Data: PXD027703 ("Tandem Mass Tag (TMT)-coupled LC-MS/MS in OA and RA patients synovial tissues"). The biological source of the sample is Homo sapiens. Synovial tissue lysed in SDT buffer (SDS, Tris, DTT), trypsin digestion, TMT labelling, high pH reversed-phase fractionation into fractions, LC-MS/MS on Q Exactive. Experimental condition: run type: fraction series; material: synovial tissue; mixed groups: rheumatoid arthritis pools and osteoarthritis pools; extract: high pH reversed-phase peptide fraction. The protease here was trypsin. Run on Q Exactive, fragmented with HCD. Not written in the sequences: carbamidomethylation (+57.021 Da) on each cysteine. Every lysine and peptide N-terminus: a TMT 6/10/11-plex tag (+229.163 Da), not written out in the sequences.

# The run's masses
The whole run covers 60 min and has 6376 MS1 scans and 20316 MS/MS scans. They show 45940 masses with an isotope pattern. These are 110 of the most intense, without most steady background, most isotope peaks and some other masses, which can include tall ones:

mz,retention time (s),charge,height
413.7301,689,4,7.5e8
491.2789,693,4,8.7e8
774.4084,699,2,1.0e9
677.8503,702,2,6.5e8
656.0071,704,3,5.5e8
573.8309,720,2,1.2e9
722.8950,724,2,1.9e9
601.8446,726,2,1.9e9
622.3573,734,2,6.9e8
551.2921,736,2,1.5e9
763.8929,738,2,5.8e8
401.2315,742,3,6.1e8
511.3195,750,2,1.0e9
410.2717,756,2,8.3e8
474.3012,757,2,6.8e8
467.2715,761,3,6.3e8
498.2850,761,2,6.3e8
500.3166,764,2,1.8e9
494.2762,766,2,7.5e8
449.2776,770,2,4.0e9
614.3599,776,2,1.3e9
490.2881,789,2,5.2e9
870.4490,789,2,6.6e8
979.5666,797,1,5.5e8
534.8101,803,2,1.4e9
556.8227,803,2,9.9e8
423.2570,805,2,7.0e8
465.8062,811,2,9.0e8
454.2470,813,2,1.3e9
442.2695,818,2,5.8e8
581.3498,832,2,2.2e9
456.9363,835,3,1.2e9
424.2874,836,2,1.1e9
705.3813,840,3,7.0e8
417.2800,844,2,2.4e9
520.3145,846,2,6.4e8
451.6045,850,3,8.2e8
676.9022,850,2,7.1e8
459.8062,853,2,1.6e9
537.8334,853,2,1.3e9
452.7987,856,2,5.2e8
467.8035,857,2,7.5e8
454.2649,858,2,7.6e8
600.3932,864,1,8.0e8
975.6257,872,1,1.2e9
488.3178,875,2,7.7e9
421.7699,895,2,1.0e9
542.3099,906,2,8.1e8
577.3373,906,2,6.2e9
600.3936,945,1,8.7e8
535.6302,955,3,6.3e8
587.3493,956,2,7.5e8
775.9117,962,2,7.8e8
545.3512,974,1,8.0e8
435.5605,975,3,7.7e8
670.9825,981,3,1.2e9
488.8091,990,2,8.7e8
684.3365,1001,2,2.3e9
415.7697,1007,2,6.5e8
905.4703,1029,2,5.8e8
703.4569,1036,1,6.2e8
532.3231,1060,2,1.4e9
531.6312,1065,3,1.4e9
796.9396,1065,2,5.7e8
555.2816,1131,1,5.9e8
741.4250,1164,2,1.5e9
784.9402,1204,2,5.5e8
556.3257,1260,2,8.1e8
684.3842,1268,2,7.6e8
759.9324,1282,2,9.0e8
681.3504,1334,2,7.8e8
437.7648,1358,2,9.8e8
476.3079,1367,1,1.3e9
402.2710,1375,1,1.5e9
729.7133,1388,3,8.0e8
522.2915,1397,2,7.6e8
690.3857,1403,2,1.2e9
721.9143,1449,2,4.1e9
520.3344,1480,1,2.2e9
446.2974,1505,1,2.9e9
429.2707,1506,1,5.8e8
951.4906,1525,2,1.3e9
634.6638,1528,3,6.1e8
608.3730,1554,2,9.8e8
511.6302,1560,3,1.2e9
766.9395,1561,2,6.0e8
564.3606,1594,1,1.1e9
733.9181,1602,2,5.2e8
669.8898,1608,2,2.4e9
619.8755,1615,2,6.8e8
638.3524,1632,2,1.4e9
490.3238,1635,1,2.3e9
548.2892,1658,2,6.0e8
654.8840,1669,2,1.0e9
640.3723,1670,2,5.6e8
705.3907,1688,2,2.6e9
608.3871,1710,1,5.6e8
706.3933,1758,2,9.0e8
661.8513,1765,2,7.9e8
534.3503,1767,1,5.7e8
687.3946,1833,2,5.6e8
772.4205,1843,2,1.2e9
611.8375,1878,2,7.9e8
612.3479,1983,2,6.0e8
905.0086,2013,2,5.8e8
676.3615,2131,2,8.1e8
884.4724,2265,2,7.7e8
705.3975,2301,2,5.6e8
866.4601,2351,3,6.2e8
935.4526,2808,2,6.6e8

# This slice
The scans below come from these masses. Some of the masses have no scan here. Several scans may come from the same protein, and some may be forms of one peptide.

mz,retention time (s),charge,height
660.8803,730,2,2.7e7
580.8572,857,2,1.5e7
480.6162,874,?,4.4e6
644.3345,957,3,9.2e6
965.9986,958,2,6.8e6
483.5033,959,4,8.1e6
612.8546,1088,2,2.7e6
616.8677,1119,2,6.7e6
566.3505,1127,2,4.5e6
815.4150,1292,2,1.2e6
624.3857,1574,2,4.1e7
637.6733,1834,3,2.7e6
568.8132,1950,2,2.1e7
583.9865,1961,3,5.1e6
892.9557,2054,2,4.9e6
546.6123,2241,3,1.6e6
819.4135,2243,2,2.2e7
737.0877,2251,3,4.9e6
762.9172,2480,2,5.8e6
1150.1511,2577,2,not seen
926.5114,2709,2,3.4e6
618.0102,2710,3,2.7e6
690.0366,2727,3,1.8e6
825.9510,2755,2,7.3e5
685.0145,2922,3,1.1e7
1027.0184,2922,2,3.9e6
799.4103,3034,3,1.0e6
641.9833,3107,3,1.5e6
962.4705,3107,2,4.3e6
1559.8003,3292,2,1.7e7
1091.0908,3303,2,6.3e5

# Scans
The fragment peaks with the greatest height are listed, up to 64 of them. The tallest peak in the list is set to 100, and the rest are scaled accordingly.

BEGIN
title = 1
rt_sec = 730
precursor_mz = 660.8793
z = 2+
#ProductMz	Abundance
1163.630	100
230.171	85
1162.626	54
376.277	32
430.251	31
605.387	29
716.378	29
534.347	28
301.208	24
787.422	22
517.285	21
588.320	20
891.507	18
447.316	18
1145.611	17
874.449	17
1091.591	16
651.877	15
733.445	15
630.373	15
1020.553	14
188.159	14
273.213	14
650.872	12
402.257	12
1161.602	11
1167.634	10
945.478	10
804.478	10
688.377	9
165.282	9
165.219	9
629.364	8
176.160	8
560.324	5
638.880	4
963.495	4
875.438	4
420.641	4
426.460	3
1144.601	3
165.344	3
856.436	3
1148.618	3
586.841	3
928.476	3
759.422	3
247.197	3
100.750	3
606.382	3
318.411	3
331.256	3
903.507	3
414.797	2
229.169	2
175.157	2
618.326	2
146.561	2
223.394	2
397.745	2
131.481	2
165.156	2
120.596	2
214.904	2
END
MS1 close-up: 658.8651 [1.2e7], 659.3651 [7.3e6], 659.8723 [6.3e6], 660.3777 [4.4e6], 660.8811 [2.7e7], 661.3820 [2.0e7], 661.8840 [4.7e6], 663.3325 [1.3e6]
Match: AESAQASAK, 99%
Ions assigned: 376.28 [y1], 447.32 [y2], 534.35 [y3], 605.39 [y4], 733.45 [y5], 804.48 [y6], 891.51 [y7], 1020.55 [y8], 301.21 [b1], 430.25 [b2], 517.29 [b3], 588.32 [b4], 716.38 [b5], 787.42 [b6], 874.45 [b7], 945.48 [b8], 856.44 [b7-H2O], 928.48 [b8-NH3], 273.21 [a1], 402.26 [a2], 560.32 [a4], 759.42 [a6], 651.88 [parent-H2O 2+], 230.17 [tag ion]

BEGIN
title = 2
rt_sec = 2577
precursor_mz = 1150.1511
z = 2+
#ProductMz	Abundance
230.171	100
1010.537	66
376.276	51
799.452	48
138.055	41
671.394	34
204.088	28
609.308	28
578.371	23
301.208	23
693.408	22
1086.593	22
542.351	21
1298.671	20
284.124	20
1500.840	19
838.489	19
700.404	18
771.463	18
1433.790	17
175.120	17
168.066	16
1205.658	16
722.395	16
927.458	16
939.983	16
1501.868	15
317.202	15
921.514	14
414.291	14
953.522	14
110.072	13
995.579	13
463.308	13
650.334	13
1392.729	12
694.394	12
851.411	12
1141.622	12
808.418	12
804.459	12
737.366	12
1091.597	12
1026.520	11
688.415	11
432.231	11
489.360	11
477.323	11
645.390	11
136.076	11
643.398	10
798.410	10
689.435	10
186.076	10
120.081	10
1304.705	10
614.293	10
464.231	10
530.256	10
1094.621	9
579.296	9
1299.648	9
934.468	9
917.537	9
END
Match: ALQEQPVVNAVIDDTTK, 99%
Ions assigned: 376.28 [y1], 477.32 [y2], 578.37 [y3], 693.41 [y4], 808.42 [y5], 921.51 [y6], 1205.66 [y9], 1500.84 [y12], 301.21 [b1], 414.29 [b2], 542.35 [b3], 671.39 [b4], 799.45 [b5], 995.58 [b7], 643.40 [a4], 1141.62 [parent-NH3 2+], 230.17 [tag ion]

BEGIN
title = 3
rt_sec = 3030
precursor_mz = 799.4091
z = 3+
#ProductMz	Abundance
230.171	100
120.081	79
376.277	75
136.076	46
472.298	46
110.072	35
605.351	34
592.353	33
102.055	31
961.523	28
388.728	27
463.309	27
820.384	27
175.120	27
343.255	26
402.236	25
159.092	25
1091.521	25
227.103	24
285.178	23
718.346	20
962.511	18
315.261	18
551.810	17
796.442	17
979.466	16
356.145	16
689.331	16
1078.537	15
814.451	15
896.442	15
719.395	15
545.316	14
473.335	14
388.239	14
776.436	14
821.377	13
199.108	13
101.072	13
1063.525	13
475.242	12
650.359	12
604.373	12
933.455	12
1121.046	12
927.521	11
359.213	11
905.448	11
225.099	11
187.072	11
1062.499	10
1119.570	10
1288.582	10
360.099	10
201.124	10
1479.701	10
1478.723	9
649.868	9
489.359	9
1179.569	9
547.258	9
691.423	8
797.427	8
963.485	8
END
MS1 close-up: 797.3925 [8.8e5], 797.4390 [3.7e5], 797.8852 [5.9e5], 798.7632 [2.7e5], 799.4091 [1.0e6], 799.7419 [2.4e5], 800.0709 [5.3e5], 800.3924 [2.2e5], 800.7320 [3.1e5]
Match: IFDLQDWTQEDERDK, 90%
Ions assigned: 376.28 [y1], 388.73 [y4 2+], 896.44 [y12 2+], 343.26 [b1], 605.35 [b3], 961.52 [b6], 315.26 [a1], 101.07 [imm. Q], 102.06 [imm. E], 120.08 [imm. F], 159.09 [imm. W], 230.17 [tag ion]

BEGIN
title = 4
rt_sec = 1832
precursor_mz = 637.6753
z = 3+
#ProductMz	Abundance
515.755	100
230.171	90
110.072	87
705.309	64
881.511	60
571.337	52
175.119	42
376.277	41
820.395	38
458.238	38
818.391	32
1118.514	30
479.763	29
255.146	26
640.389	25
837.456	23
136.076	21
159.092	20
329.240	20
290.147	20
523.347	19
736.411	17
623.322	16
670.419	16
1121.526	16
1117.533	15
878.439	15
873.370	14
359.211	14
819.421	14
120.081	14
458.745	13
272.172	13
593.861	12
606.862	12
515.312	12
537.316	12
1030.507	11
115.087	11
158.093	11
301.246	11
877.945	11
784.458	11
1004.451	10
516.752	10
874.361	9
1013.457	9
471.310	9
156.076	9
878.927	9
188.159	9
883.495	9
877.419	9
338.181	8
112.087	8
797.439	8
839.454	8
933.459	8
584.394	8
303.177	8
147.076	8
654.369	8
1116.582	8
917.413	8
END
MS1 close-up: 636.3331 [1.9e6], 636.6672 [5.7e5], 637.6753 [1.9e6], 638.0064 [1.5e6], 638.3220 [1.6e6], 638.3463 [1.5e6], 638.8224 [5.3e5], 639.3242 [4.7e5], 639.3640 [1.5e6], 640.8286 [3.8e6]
Match: VADREDDPNFFK, 99%
Ions assigned: 376.28 [y1], 523.35 [y2], 670.42 [y3], 784.46 [y4], 881.51 [y5], 329.24 [b1], 458.24 [b6 2+], 1030.51 [b7], 515.76 [b7 2+], 301.25 [a1], 112.09 [imm. R-NH3], 120.08 [imm. F], 230.17 [tag ion]

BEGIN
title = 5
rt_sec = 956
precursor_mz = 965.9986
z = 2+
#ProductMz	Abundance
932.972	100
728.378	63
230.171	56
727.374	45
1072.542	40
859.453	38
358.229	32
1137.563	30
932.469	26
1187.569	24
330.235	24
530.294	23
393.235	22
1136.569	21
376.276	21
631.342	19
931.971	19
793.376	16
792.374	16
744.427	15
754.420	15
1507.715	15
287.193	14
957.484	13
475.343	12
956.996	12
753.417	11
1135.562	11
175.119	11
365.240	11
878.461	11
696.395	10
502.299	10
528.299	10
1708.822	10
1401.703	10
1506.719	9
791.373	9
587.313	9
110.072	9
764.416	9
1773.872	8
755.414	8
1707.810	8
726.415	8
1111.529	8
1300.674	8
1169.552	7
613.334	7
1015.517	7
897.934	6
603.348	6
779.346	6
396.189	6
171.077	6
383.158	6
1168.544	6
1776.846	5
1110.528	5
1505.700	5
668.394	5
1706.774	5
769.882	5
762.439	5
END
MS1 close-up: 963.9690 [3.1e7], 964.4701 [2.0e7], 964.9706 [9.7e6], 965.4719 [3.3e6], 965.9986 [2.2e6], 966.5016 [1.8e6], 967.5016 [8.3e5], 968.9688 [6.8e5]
Match: YHTIN[Deamidated]GHNCEVK, 99%
Ions assigned: 376.28 [y1], 475.34 [y2], 764.42 [y4], 878.46 [y5], 1015.52 [y6], 1072.54 [y7], 1187.57 [y8], 1401.70 [y10], 769.88 [y11 2+], 393.24 [b1], 530.29 [b2], 631.34 [b3], 744.43 [b4], 859.45 [b5], 1169.55 [y8-H2O], 613.33 [b3-H2O], 726.42 [b4-H2O], 365.24 [a1], 502.30 [a2], 603.35 [a3], 957.00 [parent-H2O 2+], 957.48 [parent-NH3 2+], 110.07 [imm. H], 230.17 [tag ion]

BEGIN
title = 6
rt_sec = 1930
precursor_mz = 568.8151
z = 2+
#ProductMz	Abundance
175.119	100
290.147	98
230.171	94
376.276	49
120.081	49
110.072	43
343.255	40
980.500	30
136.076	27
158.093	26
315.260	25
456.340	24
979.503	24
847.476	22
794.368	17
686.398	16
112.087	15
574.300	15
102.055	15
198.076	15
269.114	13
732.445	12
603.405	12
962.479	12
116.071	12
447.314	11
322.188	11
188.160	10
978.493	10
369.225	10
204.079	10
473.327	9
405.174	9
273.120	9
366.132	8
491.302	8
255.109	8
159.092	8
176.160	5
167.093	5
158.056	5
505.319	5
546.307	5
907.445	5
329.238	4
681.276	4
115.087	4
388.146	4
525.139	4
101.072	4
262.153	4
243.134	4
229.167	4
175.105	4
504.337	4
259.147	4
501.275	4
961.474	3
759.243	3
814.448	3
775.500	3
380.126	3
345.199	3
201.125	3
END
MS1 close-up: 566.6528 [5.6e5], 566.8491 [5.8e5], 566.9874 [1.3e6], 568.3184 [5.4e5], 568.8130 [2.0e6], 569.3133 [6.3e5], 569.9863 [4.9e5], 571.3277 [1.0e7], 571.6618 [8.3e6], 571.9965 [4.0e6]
Match: IIFEDDR, 99%
Ions assigned: 175.12 [y1], 290.15 [y2], 405.17 [y3], 681.28 [y5], 794.37 [y6], 343.26 [b1], 456.34 [b2], 603.41 [b3], 732.45 [b4], 847.48 [b5], 158.09 [y1-NH3], 273.12 [y2-NH3], 388.15 [y3-NH3], 315.26 [a1], 102.06 [imm. E], 112.09 [imm. R-NH3], 120.08 [imm. F], 230.17 [tag ion]

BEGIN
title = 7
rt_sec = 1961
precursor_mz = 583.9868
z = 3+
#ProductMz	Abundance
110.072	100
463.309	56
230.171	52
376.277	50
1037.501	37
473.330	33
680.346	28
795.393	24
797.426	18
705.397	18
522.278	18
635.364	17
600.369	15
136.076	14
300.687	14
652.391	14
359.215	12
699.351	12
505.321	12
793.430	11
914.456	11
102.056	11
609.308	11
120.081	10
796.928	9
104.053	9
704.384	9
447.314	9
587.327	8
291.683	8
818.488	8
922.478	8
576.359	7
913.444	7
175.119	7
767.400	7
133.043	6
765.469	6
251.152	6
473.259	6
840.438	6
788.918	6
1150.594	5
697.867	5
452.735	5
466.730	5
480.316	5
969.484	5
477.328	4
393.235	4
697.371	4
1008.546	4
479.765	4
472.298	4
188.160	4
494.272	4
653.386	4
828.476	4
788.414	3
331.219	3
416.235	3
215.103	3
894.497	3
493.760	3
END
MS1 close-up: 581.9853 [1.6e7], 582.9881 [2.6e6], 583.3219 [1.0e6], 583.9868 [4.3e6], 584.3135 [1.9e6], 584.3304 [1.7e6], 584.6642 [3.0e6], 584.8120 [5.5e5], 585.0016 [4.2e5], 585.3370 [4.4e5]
Match: YESALEDLHSK, 99%
Ions assigned: 376.28 [y1], 463.31 [y2], 600.37 [y3], 300.69 [y3 2+], 828.48 [y5], 393.24 [b1], 522.28 [b2], 609.31 [b3], 680.35 [b4], 793.43 [b5], 922.48 [b6], 1037.50 [b7], 1150.59 [b8], 291.68 [y3-H2O 2+], 251.15 [int LH], 102.06 [imm. E], 110.07 [imm. H], 136.08 [imm. Y], 230.17 [tag ion]

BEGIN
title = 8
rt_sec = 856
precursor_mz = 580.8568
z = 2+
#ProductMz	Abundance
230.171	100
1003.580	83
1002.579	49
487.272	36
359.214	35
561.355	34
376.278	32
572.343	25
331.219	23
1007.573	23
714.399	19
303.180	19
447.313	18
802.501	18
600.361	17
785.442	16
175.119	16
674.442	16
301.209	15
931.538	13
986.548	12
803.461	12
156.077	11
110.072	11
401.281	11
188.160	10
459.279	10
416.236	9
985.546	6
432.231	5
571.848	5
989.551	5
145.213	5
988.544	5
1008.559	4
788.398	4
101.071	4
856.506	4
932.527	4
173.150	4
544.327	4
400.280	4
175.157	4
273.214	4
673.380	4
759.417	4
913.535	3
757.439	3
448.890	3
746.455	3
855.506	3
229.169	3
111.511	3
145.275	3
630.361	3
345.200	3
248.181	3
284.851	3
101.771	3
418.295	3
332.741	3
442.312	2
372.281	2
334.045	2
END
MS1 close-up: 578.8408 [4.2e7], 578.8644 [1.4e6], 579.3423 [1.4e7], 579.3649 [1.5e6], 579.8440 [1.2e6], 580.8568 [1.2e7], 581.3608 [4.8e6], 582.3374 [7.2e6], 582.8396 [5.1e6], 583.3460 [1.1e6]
Match: EGAGVAAK, 80%; else DAANLAK, 5%; else none of these, 15%
The evidence is split between these peptides.
Ions assigned, assuming the first: 376.28 [y1], 447.31 [y2], 674.44 [y5], 802.50 [y7], 359.21 [b1], 416.24 [b2], 487.27 [b3], 714.40 [b6], 785.44 [b7], 331.22 [a1], 459.28 [a3], 757.44 [a7], 571.85 [parent-H2O 2+], 572.34 [parent-NH3 2+], 230.17 [tag ion]

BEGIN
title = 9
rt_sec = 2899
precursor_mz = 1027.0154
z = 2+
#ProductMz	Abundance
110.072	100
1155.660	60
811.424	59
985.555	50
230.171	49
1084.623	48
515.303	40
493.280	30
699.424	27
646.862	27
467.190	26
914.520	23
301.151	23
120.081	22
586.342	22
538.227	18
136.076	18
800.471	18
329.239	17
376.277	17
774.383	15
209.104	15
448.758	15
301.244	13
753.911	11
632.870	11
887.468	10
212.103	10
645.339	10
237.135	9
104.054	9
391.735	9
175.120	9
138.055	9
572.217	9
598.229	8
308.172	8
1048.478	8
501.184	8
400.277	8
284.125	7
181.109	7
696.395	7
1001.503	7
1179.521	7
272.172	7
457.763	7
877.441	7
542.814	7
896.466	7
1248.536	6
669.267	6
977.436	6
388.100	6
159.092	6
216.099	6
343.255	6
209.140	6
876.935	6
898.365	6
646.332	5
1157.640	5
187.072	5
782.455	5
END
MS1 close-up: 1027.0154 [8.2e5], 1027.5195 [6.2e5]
Match: VADALTNAVAHVDDMPNA, 99%
Ions assigned: 301.15 [y3], 898.37 [y8], 329.24 [b1], 400.28 [b2], 515.30 [b3], 586.34 [b4], 699.42 [b5], 800.47 [b6], 914.52 [b7], 985.56 [b8], 1084.62 [b9], 1155.66 [b10], 646.86 [b11 2+], 696.40 [b12 2+], 753.91 [b13 2+], 811.42 [b14 2+], 187.07 [y2-NH3], 284.13 [y3-NH3], 782.46 [b6-H2O], 301.24 [a1], 181.11 [int AH-CO], 209.10 [int AH], 209.14 [int HV-CO], 212.10 [int PN], 216.10 [int TN], 237.14 [int HV], 308.17 [int VAH], 467.19 [int HVDD], 104.05 [imm. M], 110.07 [imm. H], 230.17 [tag ion]

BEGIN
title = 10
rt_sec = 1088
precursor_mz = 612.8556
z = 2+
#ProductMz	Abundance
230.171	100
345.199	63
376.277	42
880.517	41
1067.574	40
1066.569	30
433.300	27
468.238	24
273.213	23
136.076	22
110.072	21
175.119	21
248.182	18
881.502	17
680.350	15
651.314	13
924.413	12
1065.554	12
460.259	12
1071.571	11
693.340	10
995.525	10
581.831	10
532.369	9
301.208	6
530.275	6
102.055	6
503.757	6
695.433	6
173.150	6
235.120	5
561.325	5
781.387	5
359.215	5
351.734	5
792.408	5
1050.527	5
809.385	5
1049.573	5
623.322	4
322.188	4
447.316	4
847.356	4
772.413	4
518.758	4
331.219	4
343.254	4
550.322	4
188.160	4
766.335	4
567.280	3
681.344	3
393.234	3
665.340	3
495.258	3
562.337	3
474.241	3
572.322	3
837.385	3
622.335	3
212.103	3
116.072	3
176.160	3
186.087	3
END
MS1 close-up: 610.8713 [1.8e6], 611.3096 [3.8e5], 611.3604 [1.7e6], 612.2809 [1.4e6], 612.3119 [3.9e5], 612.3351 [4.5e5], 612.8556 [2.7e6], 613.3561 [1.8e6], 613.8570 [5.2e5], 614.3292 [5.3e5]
Match: N[Deamidated]GQYVGK, 98%
Ions assigned: 376.28 [y1], 433.30 [y2], 532.37 [y3], 695.43 [y4], 880.52 [y6], 345.20 [b1], 530.28 [b3], 693.34 [b4], 792.41 [b5], 136.08 [imm. Y], 230.17 [tag ion]

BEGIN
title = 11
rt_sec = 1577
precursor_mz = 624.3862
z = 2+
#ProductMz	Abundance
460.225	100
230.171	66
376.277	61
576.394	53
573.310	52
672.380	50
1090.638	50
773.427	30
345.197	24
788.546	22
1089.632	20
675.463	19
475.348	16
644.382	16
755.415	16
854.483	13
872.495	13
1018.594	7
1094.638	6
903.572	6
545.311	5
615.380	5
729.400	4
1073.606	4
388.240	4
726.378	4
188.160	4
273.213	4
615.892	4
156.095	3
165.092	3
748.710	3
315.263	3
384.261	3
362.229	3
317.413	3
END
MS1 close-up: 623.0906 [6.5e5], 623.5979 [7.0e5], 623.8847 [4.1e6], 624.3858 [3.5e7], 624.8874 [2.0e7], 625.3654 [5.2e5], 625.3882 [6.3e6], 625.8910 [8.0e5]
Match: DDLVTVK, 99%
Ions assigned: 376.28 [y1], 475.35 [y2], 576.39 [y3], 675.46 [y4], 788.55 [y5], 903.57 [y6], 345.20 [b1], 460.23 [b2], 573.31 [b3], 672.38 [b4], 773.43 [b5], 872.50 [b6], 755.42 [b5-H2O], 854.48 [b6-H2O], 545.31 [a3], 644.38 [a4], 615.38 [parent-H2O 2+], 230.17 [tag ion]

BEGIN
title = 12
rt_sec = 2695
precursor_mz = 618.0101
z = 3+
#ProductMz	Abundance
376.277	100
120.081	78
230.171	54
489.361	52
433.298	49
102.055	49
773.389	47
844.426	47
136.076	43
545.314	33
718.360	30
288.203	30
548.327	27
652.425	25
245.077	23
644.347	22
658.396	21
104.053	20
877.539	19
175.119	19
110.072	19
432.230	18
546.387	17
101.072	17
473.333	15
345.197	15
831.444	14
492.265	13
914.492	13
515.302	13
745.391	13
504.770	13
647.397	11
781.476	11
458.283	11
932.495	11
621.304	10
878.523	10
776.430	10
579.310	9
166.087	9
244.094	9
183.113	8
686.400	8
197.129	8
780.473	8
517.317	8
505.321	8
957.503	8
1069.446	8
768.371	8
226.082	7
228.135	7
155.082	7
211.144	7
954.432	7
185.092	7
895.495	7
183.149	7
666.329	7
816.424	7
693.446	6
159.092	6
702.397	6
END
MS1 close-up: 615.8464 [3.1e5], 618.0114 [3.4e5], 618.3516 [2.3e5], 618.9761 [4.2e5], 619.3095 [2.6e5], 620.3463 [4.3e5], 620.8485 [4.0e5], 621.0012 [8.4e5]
Match: DLGEEALNEYLK, 99%
Ions assigned: 376.28 [y1], 489.36 [y2], 652.43 [y3], 345.20 [b1], 458.28 [b2], 515.30 [b3], 644.35 [b4], 773.39 [b5], 844.43 [b6], 957.50 [b7], 745.39 [a5], 102.06 [imm. E], 136.08 [imm. Y], 230.17 [tag ion]

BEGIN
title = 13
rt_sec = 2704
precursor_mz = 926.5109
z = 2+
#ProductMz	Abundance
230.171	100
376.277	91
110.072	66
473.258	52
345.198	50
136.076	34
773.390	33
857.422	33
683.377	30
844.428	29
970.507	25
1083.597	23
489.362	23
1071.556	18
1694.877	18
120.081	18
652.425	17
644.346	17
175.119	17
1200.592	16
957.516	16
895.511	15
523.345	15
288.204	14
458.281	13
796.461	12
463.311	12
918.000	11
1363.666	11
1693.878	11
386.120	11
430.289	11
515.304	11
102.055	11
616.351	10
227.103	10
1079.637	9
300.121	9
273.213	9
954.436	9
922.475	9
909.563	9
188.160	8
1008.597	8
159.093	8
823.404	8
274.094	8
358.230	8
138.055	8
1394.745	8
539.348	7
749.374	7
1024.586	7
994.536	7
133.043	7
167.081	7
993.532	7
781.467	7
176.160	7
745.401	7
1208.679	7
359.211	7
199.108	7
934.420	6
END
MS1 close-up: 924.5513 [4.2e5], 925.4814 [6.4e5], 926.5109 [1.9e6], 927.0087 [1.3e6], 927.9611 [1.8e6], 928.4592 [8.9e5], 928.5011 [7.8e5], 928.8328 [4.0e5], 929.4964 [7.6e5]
Same neutral mass as scan 12, at another charge and at about the same time. Recurring here: scan 12's b3, b4, b5, b6, b7, y1, y2 and y3.
Match: DLGEEALNEYLK, 99%
Ions assigned: 376.28 [y1], 489.36 [y2], 652.43 [y3], 781.47 [y4], 895.51 [y5], 1008.60 [y6], 1079.64 [y7], 1208.68 [y8], 1394.75 [y10], 345.20 [b1], 458.28 [b2], 515.30 [b3], 644.35 [b4], 773.39 [b5], 844.43 [b6], 957.52 [b7], 1071.56 [b8], 1200.59 [b9], 1363.67 [b10], 430.29 [a2], 616.35 [a4], 918.00 [parent-NH3 2+], 102.06 [imm. E], 136.08 [imm. Y], 230.17 [tag ion]

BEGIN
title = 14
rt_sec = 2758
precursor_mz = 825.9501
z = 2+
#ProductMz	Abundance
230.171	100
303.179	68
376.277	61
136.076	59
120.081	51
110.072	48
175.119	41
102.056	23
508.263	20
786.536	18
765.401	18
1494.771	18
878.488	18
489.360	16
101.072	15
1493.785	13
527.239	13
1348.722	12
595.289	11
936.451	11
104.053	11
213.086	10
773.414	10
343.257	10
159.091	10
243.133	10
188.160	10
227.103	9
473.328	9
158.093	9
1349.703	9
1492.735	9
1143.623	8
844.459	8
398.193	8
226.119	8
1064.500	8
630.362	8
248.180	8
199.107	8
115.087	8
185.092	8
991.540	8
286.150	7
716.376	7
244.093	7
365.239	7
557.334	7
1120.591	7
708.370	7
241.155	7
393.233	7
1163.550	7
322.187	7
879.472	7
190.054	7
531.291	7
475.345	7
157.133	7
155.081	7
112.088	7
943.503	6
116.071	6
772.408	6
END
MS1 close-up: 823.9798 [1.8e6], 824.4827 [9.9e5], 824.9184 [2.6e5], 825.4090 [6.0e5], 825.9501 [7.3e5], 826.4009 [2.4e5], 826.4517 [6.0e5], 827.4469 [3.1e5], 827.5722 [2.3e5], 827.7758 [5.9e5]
Match: YDSLGLLELDQR, 99%
Ions assigned: 175.12 [y1], 303.18 [y2], 531.29 [y4], 773.41 [y6], 943.50 [y8], 1143.62 [y10], 393.23 [b1], 508.26 [b2], 595.29 [b3], 708.37 [b4], 765.40 [b5], 878.49 [b6], 1120.59 [b8], 1348.72 [b10], 158.09 [y1-NH3], 286.15 [y2-NH3], 365.24 [a1], 101.07 [imm. Q], 102.06 [imm. E], 112.09 [imm. R-NH3], 136.08 [imm. Y], 230.17 [tag ion]

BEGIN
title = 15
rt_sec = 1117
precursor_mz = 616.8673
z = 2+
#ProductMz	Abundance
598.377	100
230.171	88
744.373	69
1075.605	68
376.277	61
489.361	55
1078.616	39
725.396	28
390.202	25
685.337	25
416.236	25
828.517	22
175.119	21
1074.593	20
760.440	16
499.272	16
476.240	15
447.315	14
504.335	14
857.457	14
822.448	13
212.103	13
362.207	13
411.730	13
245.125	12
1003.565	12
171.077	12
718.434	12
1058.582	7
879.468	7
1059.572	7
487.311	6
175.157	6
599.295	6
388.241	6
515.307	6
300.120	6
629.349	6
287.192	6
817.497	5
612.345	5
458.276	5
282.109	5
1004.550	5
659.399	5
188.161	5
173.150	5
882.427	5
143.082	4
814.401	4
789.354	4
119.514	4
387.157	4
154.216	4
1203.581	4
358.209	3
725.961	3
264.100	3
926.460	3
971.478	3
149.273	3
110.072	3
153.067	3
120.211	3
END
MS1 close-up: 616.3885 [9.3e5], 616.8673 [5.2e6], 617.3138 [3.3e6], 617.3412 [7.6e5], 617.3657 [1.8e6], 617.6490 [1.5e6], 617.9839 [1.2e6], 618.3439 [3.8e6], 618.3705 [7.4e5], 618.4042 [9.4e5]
Match: EVGNDLK, 90%
Ions assigned: 376.28 [y1], 489.36 [y2], 718.43 [y4], 458.28 [b2], 515.31 [b3], 629.35 [b4], 744.37 [b5], 857.46 [b6], 487.31 [a3], 230.17 [tag ion]

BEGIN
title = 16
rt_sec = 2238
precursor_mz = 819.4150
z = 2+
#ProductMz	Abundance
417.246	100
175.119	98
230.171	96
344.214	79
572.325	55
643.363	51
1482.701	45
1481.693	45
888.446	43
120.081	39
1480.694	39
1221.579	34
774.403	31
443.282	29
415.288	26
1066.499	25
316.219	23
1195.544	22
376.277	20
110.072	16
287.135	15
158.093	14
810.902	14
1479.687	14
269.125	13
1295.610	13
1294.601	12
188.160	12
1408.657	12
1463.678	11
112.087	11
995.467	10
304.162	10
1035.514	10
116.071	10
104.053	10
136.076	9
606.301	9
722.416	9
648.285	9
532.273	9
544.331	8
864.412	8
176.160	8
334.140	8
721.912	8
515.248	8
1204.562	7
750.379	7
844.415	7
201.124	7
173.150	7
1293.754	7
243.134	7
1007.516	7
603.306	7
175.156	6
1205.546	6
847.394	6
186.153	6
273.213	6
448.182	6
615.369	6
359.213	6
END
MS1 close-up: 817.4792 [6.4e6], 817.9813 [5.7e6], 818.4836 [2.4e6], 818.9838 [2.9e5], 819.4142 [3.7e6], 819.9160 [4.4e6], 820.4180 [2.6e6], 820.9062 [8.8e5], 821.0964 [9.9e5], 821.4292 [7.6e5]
Match: NVEAMNFADIER, 99%
Ions assigned: 175.12 [y1], 304.16 [y2], 417.25 [y3], 532.27 [y4], 603.31 [y5], 750.38 [y6], 995.47 [y8], 1066.50 [y9], 1195.54 [y10], 1294.60 [y11], 344.21 [b1], 443.28 [b2], 572.33 [b3], 643.36 [b4], 774.40 [b5], 888.45 [b6], 1035.51 [b7], 1221.58 [b9], 158.09 [y1-NH3], 287.14 [y2-NH3], 515.25 [y4-NH3], 847.39 [y7-NH3], 1204.56 [b9-NH3], 316.22 [a1], 415.29 [a2], 544.33 [a3], 615.37 [a4], 1007.52 [a7], 810.90 [parent-NH3 2+], 243.13 [int IE], 334.14 [int FAD], 448.18 [int NFAD], 104.05 [imm. M], 112.09 [imm. R-NH3], 120.08 [imm. F], 230.17 [tag ion], 1295.61 [y11 13C]

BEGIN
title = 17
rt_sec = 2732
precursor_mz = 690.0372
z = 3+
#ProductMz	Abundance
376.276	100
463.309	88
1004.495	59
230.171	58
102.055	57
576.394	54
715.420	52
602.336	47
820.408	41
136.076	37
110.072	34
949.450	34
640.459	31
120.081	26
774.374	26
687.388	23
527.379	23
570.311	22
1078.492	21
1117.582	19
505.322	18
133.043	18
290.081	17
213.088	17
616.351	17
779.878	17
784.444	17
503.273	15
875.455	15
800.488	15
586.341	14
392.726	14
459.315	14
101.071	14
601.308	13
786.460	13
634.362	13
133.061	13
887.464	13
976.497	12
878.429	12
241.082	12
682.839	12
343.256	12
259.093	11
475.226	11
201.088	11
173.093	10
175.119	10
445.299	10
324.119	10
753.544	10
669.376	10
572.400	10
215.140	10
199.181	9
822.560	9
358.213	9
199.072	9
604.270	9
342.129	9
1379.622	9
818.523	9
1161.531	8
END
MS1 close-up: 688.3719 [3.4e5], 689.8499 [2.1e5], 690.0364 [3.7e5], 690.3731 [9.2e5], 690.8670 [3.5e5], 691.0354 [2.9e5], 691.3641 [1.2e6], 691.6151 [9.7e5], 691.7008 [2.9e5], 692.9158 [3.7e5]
Match: LCSTEEETAELLSK, 99%
Ions assigned: 376.28 [y1], 463.31 [y2], 576.39 [y3], 818.52 [y5], 343.26 [b1], 820.41 [b5], 949.45 [b6], 1078.49 [b7], 1379.62 [b10], 445.30 [y2-H2O], 1161.53 [b8-H2O], 102.06 [imm. E], 133.04 [imm. C(cam)], 230.17 [tag ion]

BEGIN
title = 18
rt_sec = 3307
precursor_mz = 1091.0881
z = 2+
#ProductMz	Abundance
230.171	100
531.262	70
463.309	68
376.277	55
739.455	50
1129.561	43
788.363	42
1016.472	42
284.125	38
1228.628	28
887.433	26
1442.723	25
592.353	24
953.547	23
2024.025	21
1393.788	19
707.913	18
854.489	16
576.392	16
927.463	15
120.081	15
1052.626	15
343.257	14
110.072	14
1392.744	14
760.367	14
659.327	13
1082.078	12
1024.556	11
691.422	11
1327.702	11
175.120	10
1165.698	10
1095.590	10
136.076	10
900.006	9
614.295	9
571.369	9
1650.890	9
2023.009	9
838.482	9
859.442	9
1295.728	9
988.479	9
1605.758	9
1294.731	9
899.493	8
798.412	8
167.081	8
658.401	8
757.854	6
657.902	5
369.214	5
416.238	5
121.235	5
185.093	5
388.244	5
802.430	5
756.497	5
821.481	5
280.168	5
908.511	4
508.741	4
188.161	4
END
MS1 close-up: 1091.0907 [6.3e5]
Match: GEDQEVELVVDYISK, 99%
Ions assigned: 376.28 [y1], 463.31 [y2], 576.39 [y3], 739.46 [y4], 854.49 [y5], 953.55 [y6], 1052.63 [y7], 1165.70 [y8], 1294.73 [y9], 1393.79 [y10], 1650.89 [y12], 416.24 [b2], 531.26 [b3], 659.33 [b4], 788.36 [b5], 887.43 [b6], 1016.47 [b7], 1129.56 [b8], 1228.63 [b9], 1327.70 [b10], 1442.72 [b11], 1605.76 [b12], 388.24 [a2], 760.37 [a5], 859.44 [a6], 988.48 [a7], 1082.08 [parent-H2O 2+], 136.08 [imm. Y], 230.17 [tag ion], 1295.73 [y9 13C]

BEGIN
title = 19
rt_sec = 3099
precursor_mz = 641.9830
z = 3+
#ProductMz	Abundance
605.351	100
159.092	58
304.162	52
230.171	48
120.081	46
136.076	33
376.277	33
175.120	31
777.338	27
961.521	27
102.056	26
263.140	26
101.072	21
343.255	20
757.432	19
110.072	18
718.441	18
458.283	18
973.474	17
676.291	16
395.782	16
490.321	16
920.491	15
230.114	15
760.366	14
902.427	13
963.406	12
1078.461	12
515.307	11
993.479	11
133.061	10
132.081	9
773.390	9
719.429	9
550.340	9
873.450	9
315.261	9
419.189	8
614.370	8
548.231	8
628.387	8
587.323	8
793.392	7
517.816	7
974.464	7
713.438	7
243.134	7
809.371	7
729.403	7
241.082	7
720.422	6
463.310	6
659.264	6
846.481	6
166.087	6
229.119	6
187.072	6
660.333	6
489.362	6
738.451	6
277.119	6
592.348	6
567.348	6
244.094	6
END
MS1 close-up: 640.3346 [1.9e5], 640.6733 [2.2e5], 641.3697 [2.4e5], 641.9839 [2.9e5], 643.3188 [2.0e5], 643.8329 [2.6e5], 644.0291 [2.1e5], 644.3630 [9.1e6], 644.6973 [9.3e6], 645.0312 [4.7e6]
Compared with scan 3, this peptide measures about 472.28 Da lighter. Shared peaks include that scan's b1, b3 and b6.
Match: IFDLQDWTQEDER, 99%
Ions assigned: 175.12 [y1], 304.16 [y2], 419.19 [y3], 548.23 [y4], 676.29 [y5], 777.34 [y6], 343.26 [b1], 490.32 [b2], 605.35 [b3], 718.44 [b4], 961.52 [b6], 659.26 [y5-NH3], 315.26 [a1], 229.12 [int DL], 230.11 [int TQ], 244.09 [int QD], 101.07 [imm. Q], 102.06 [imm. E], 120.08 [imm. F], 159.09 [imm. W], 230.17 [tag ion]

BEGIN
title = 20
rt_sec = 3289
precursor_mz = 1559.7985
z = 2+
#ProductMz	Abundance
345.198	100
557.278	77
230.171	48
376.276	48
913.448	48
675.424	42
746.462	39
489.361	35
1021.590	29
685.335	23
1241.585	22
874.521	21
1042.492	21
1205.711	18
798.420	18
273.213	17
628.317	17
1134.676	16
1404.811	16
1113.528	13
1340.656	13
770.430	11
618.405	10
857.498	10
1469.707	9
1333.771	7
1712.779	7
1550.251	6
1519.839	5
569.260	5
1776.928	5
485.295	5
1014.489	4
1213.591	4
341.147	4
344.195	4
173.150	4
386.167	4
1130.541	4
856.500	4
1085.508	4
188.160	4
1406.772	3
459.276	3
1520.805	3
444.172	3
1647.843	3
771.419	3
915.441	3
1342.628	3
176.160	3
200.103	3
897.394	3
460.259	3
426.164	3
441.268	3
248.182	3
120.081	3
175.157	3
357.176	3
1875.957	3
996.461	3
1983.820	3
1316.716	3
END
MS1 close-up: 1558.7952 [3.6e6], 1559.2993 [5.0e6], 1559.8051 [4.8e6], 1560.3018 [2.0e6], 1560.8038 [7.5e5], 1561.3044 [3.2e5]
Match: DPDAGIDEAQVEQDAQALFQAGELK as its M+2 isotope, 99%
Ions assigned: 376.28 [y1], 489.36 [y2], 618.41 [y3], 675.42 [y4], 746.46 [y5], 874.52 [y6], 1021.59 [y7], 1134.68 [y8], 1205.71 [y9], 1333.77 [y10], 1404.81 [y11], 1519.84 [y12], 1776.93 [y14], 345.20 [b1], 557.28 [b3], 628.32 [b4], 685.34 [b5], 798.42 [b6], 913.45 [b7], 1042.49 [b8], 1113.53 [b9], 1241.59 [b10], 1340.66 [b11], 1469.71 [b12], 1712.78 [b14], 857.50 [y6-NH3], 770.43 [a6], 1014.49 [a8], 1213.59 [a10], 200.10 [int AQ], 341.15 [int PDAG], 357.18 [int QVE], 386.17 [int DAQA], 444.17 [int DEAQ], 460.26 [int QALF], 569.26 [int PDAGID], 120.08 [imm. F], 230.17 [tag ion]

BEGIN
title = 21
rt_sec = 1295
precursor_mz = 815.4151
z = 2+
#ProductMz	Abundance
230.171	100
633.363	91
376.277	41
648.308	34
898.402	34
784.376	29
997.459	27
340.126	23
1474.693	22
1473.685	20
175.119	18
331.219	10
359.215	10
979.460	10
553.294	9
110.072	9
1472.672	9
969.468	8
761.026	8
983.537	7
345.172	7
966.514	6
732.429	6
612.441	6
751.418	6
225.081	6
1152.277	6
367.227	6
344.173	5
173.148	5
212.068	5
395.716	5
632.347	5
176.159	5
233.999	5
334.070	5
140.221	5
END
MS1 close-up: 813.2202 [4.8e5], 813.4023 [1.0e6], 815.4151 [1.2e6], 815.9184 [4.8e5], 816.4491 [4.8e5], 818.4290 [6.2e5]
Match: ESSDYSVPCK, 99%
Ions assigned: 376.28 [y1], 633.36 [y3], 732.43 [y4], 359.22 [b1], 648.31 [b4], 898.40 [b6], 997.46 [b7], 979.46 [b7-H2O], 331.22 [a1], 230.17 [tag ion]

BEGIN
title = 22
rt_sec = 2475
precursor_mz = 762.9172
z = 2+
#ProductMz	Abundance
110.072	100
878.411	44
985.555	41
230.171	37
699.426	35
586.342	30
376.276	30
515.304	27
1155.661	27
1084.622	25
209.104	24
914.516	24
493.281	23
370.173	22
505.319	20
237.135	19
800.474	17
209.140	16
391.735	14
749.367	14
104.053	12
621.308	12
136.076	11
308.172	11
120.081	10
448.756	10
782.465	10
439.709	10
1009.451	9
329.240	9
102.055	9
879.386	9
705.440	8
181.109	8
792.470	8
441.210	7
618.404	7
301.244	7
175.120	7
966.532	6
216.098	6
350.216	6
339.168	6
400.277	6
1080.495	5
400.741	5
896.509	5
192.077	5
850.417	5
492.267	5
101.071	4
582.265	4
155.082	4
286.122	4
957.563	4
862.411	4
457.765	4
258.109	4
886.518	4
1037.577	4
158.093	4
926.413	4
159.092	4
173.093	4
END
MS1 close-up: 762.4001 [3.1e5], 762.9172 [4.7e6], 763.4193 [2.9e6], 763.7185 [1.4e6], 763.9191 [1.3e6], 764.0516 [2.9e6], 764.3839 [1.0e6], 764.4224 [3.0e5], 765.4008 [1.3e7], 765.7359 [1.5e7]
Compared with scan 9, this peptide measures about 528.20 Da lighter. The peaks in common include scan 9's b3, b4, b5, b6, b7, b8, b9 and b10. Moved by the same mass: scan 9's y8 to 370.17 (y3 here).
Match: VADALTNAVAHVD, 99%
Ions assigned: 370.17 [y3], 441.21 [y4], 329.24 [b1], 400.28 [b2], 515.30 [b3], 586.34 [b4], 699.43 [b5], 800.47 [b6], 914.52 [b7], 985.56 [b8], 1084.62 [b9], 1155.66 [b10], 782.47 [b6-H2O], 896.51 [b7-H2O], 301.24 [a1], 886.52 [a7], 957.56 [a8], 181.11 [int AH-CO], 209.10 [int AH], 209.14 [int HV-CO], 216.10 [int TN], 237.14 [int HV], 258.11 [int ADA], 308.17 [int VAH], 110.07 [imm. H], 230.17 [tag ion]

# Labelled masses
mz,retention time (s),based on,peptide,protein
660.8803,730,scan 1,AESAQASAK,GBP1 (or a close relative)
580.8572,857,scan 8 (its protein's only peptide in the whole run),EGAGVAAK (uncertain),"RNF228, if the peptide is right (rests on one peptide)"
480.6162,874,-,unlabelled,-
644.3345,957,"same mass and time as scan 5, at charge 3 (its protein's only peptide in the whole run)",YHTIN[Deamidated]GHNCEVK,HNRNPA3 (rests on one peptide)
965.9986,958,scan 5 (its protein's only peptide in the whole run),YHTIN[Deamidated]GHNCEVK,HNRNPA3 (rests on one peptide)
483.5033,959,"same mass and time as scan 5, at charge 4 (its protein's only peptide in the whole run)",YHTIN[Deamidated]GHNCEVK,HNRNPA3 (rests on one peptide)
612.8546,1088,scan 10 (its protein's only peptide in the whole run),N[Deamidated]GQYVGK,PDPR (rests on one peptide)
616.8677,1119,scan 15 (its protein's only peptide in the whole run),EVGNDLK,RINT1 (rests on one peptide)
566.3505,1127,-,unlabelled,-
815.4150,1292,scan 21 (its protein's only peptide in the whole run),ESSDYSVPCK,ATM (rests on one peptide)
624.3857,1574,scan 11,DDLVTVK,DLST
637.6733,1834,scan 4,VADREDDPNFFK,GLUD1 (or a close relative)
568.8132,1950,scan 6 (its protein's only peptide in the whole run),IIFEDDR,HINT1 (rests on one peptide)
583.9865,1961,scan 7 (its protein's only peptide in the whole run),YESALEDLHSK,AOX1 (rests on one peptide)
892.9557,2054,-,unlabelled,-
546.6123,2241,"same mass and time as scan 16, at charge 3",NVEAMNFADIER,DLST
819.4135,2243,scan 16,NVEAMNFADIER,DLST
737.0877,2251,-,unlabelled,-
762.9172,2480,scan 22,VADALTNAVAHVD,HBA1 (or a close relative)
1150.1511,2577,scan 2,ALQEQPVVNAVIDDTTK,DLST
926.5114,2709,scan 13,DLGEEALNEYLK,ALDH1L2
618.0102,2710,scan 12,DLGEEALNEYLK,ALDH1L2
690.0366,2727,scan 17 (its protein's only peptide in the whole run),LCSTEEETAELLSK,INPP1 (rests on one peptide)
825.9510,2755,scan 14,YDSLGLLELDQR,AKT2
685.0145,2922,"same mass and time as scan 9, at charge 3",VADALTNAVAHVDDMPNA,HBA1 (or a close relative)
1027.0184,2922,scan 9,VADALTNAVAHVDDMPNA,HBA1 (or a close relative)
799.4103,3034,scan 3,IFDLQDWTQEDERDK,SUCLA2
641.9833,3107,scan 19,IFDLQDWTQEDER,SUCLA2
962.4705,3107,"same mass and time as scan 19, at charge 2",IFDLQDWTQEDER,SUCLA2
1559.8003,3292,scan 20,DPDAGIDEAQVEQDAQALFQAGELK as its M+2 isotope,ANXA5
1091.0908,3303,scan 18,GEDQEVELVVDYISK,ALDH1L2

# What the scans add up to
- Scans 2, 11 and 16: 3 peptides of Dihydrolipoyllysine-residue succinyltransferase component of 2-oxoglutarate dehydrogenase complex, mitochondrial (DLST, P36957). These scans cover residues 68-74, 291-307 and 334-345 of its 453 residues.
- Scans 3 and 19: 2 peptides of Succinate--CoA ligase [ADP-forming] subunit beta, mitochondrial (SUCLA2, Q9P2R7). These scans cover residues 288-302 of its 463 residues.
- Scans 9 and 22: 2 peptides of Hemoglobin subunit alpha (HBA1, P69905). These scans cover residues 63-80 of its 142 residues.
- Scans 12, 13 and 18: 2 peptides of Mitochondrial 10-formyltetrahydrofolate dehydrogenase (ALDH1L2, Q3SY69). These scans cover residues 418-432 and 904-915 of its 923 residues.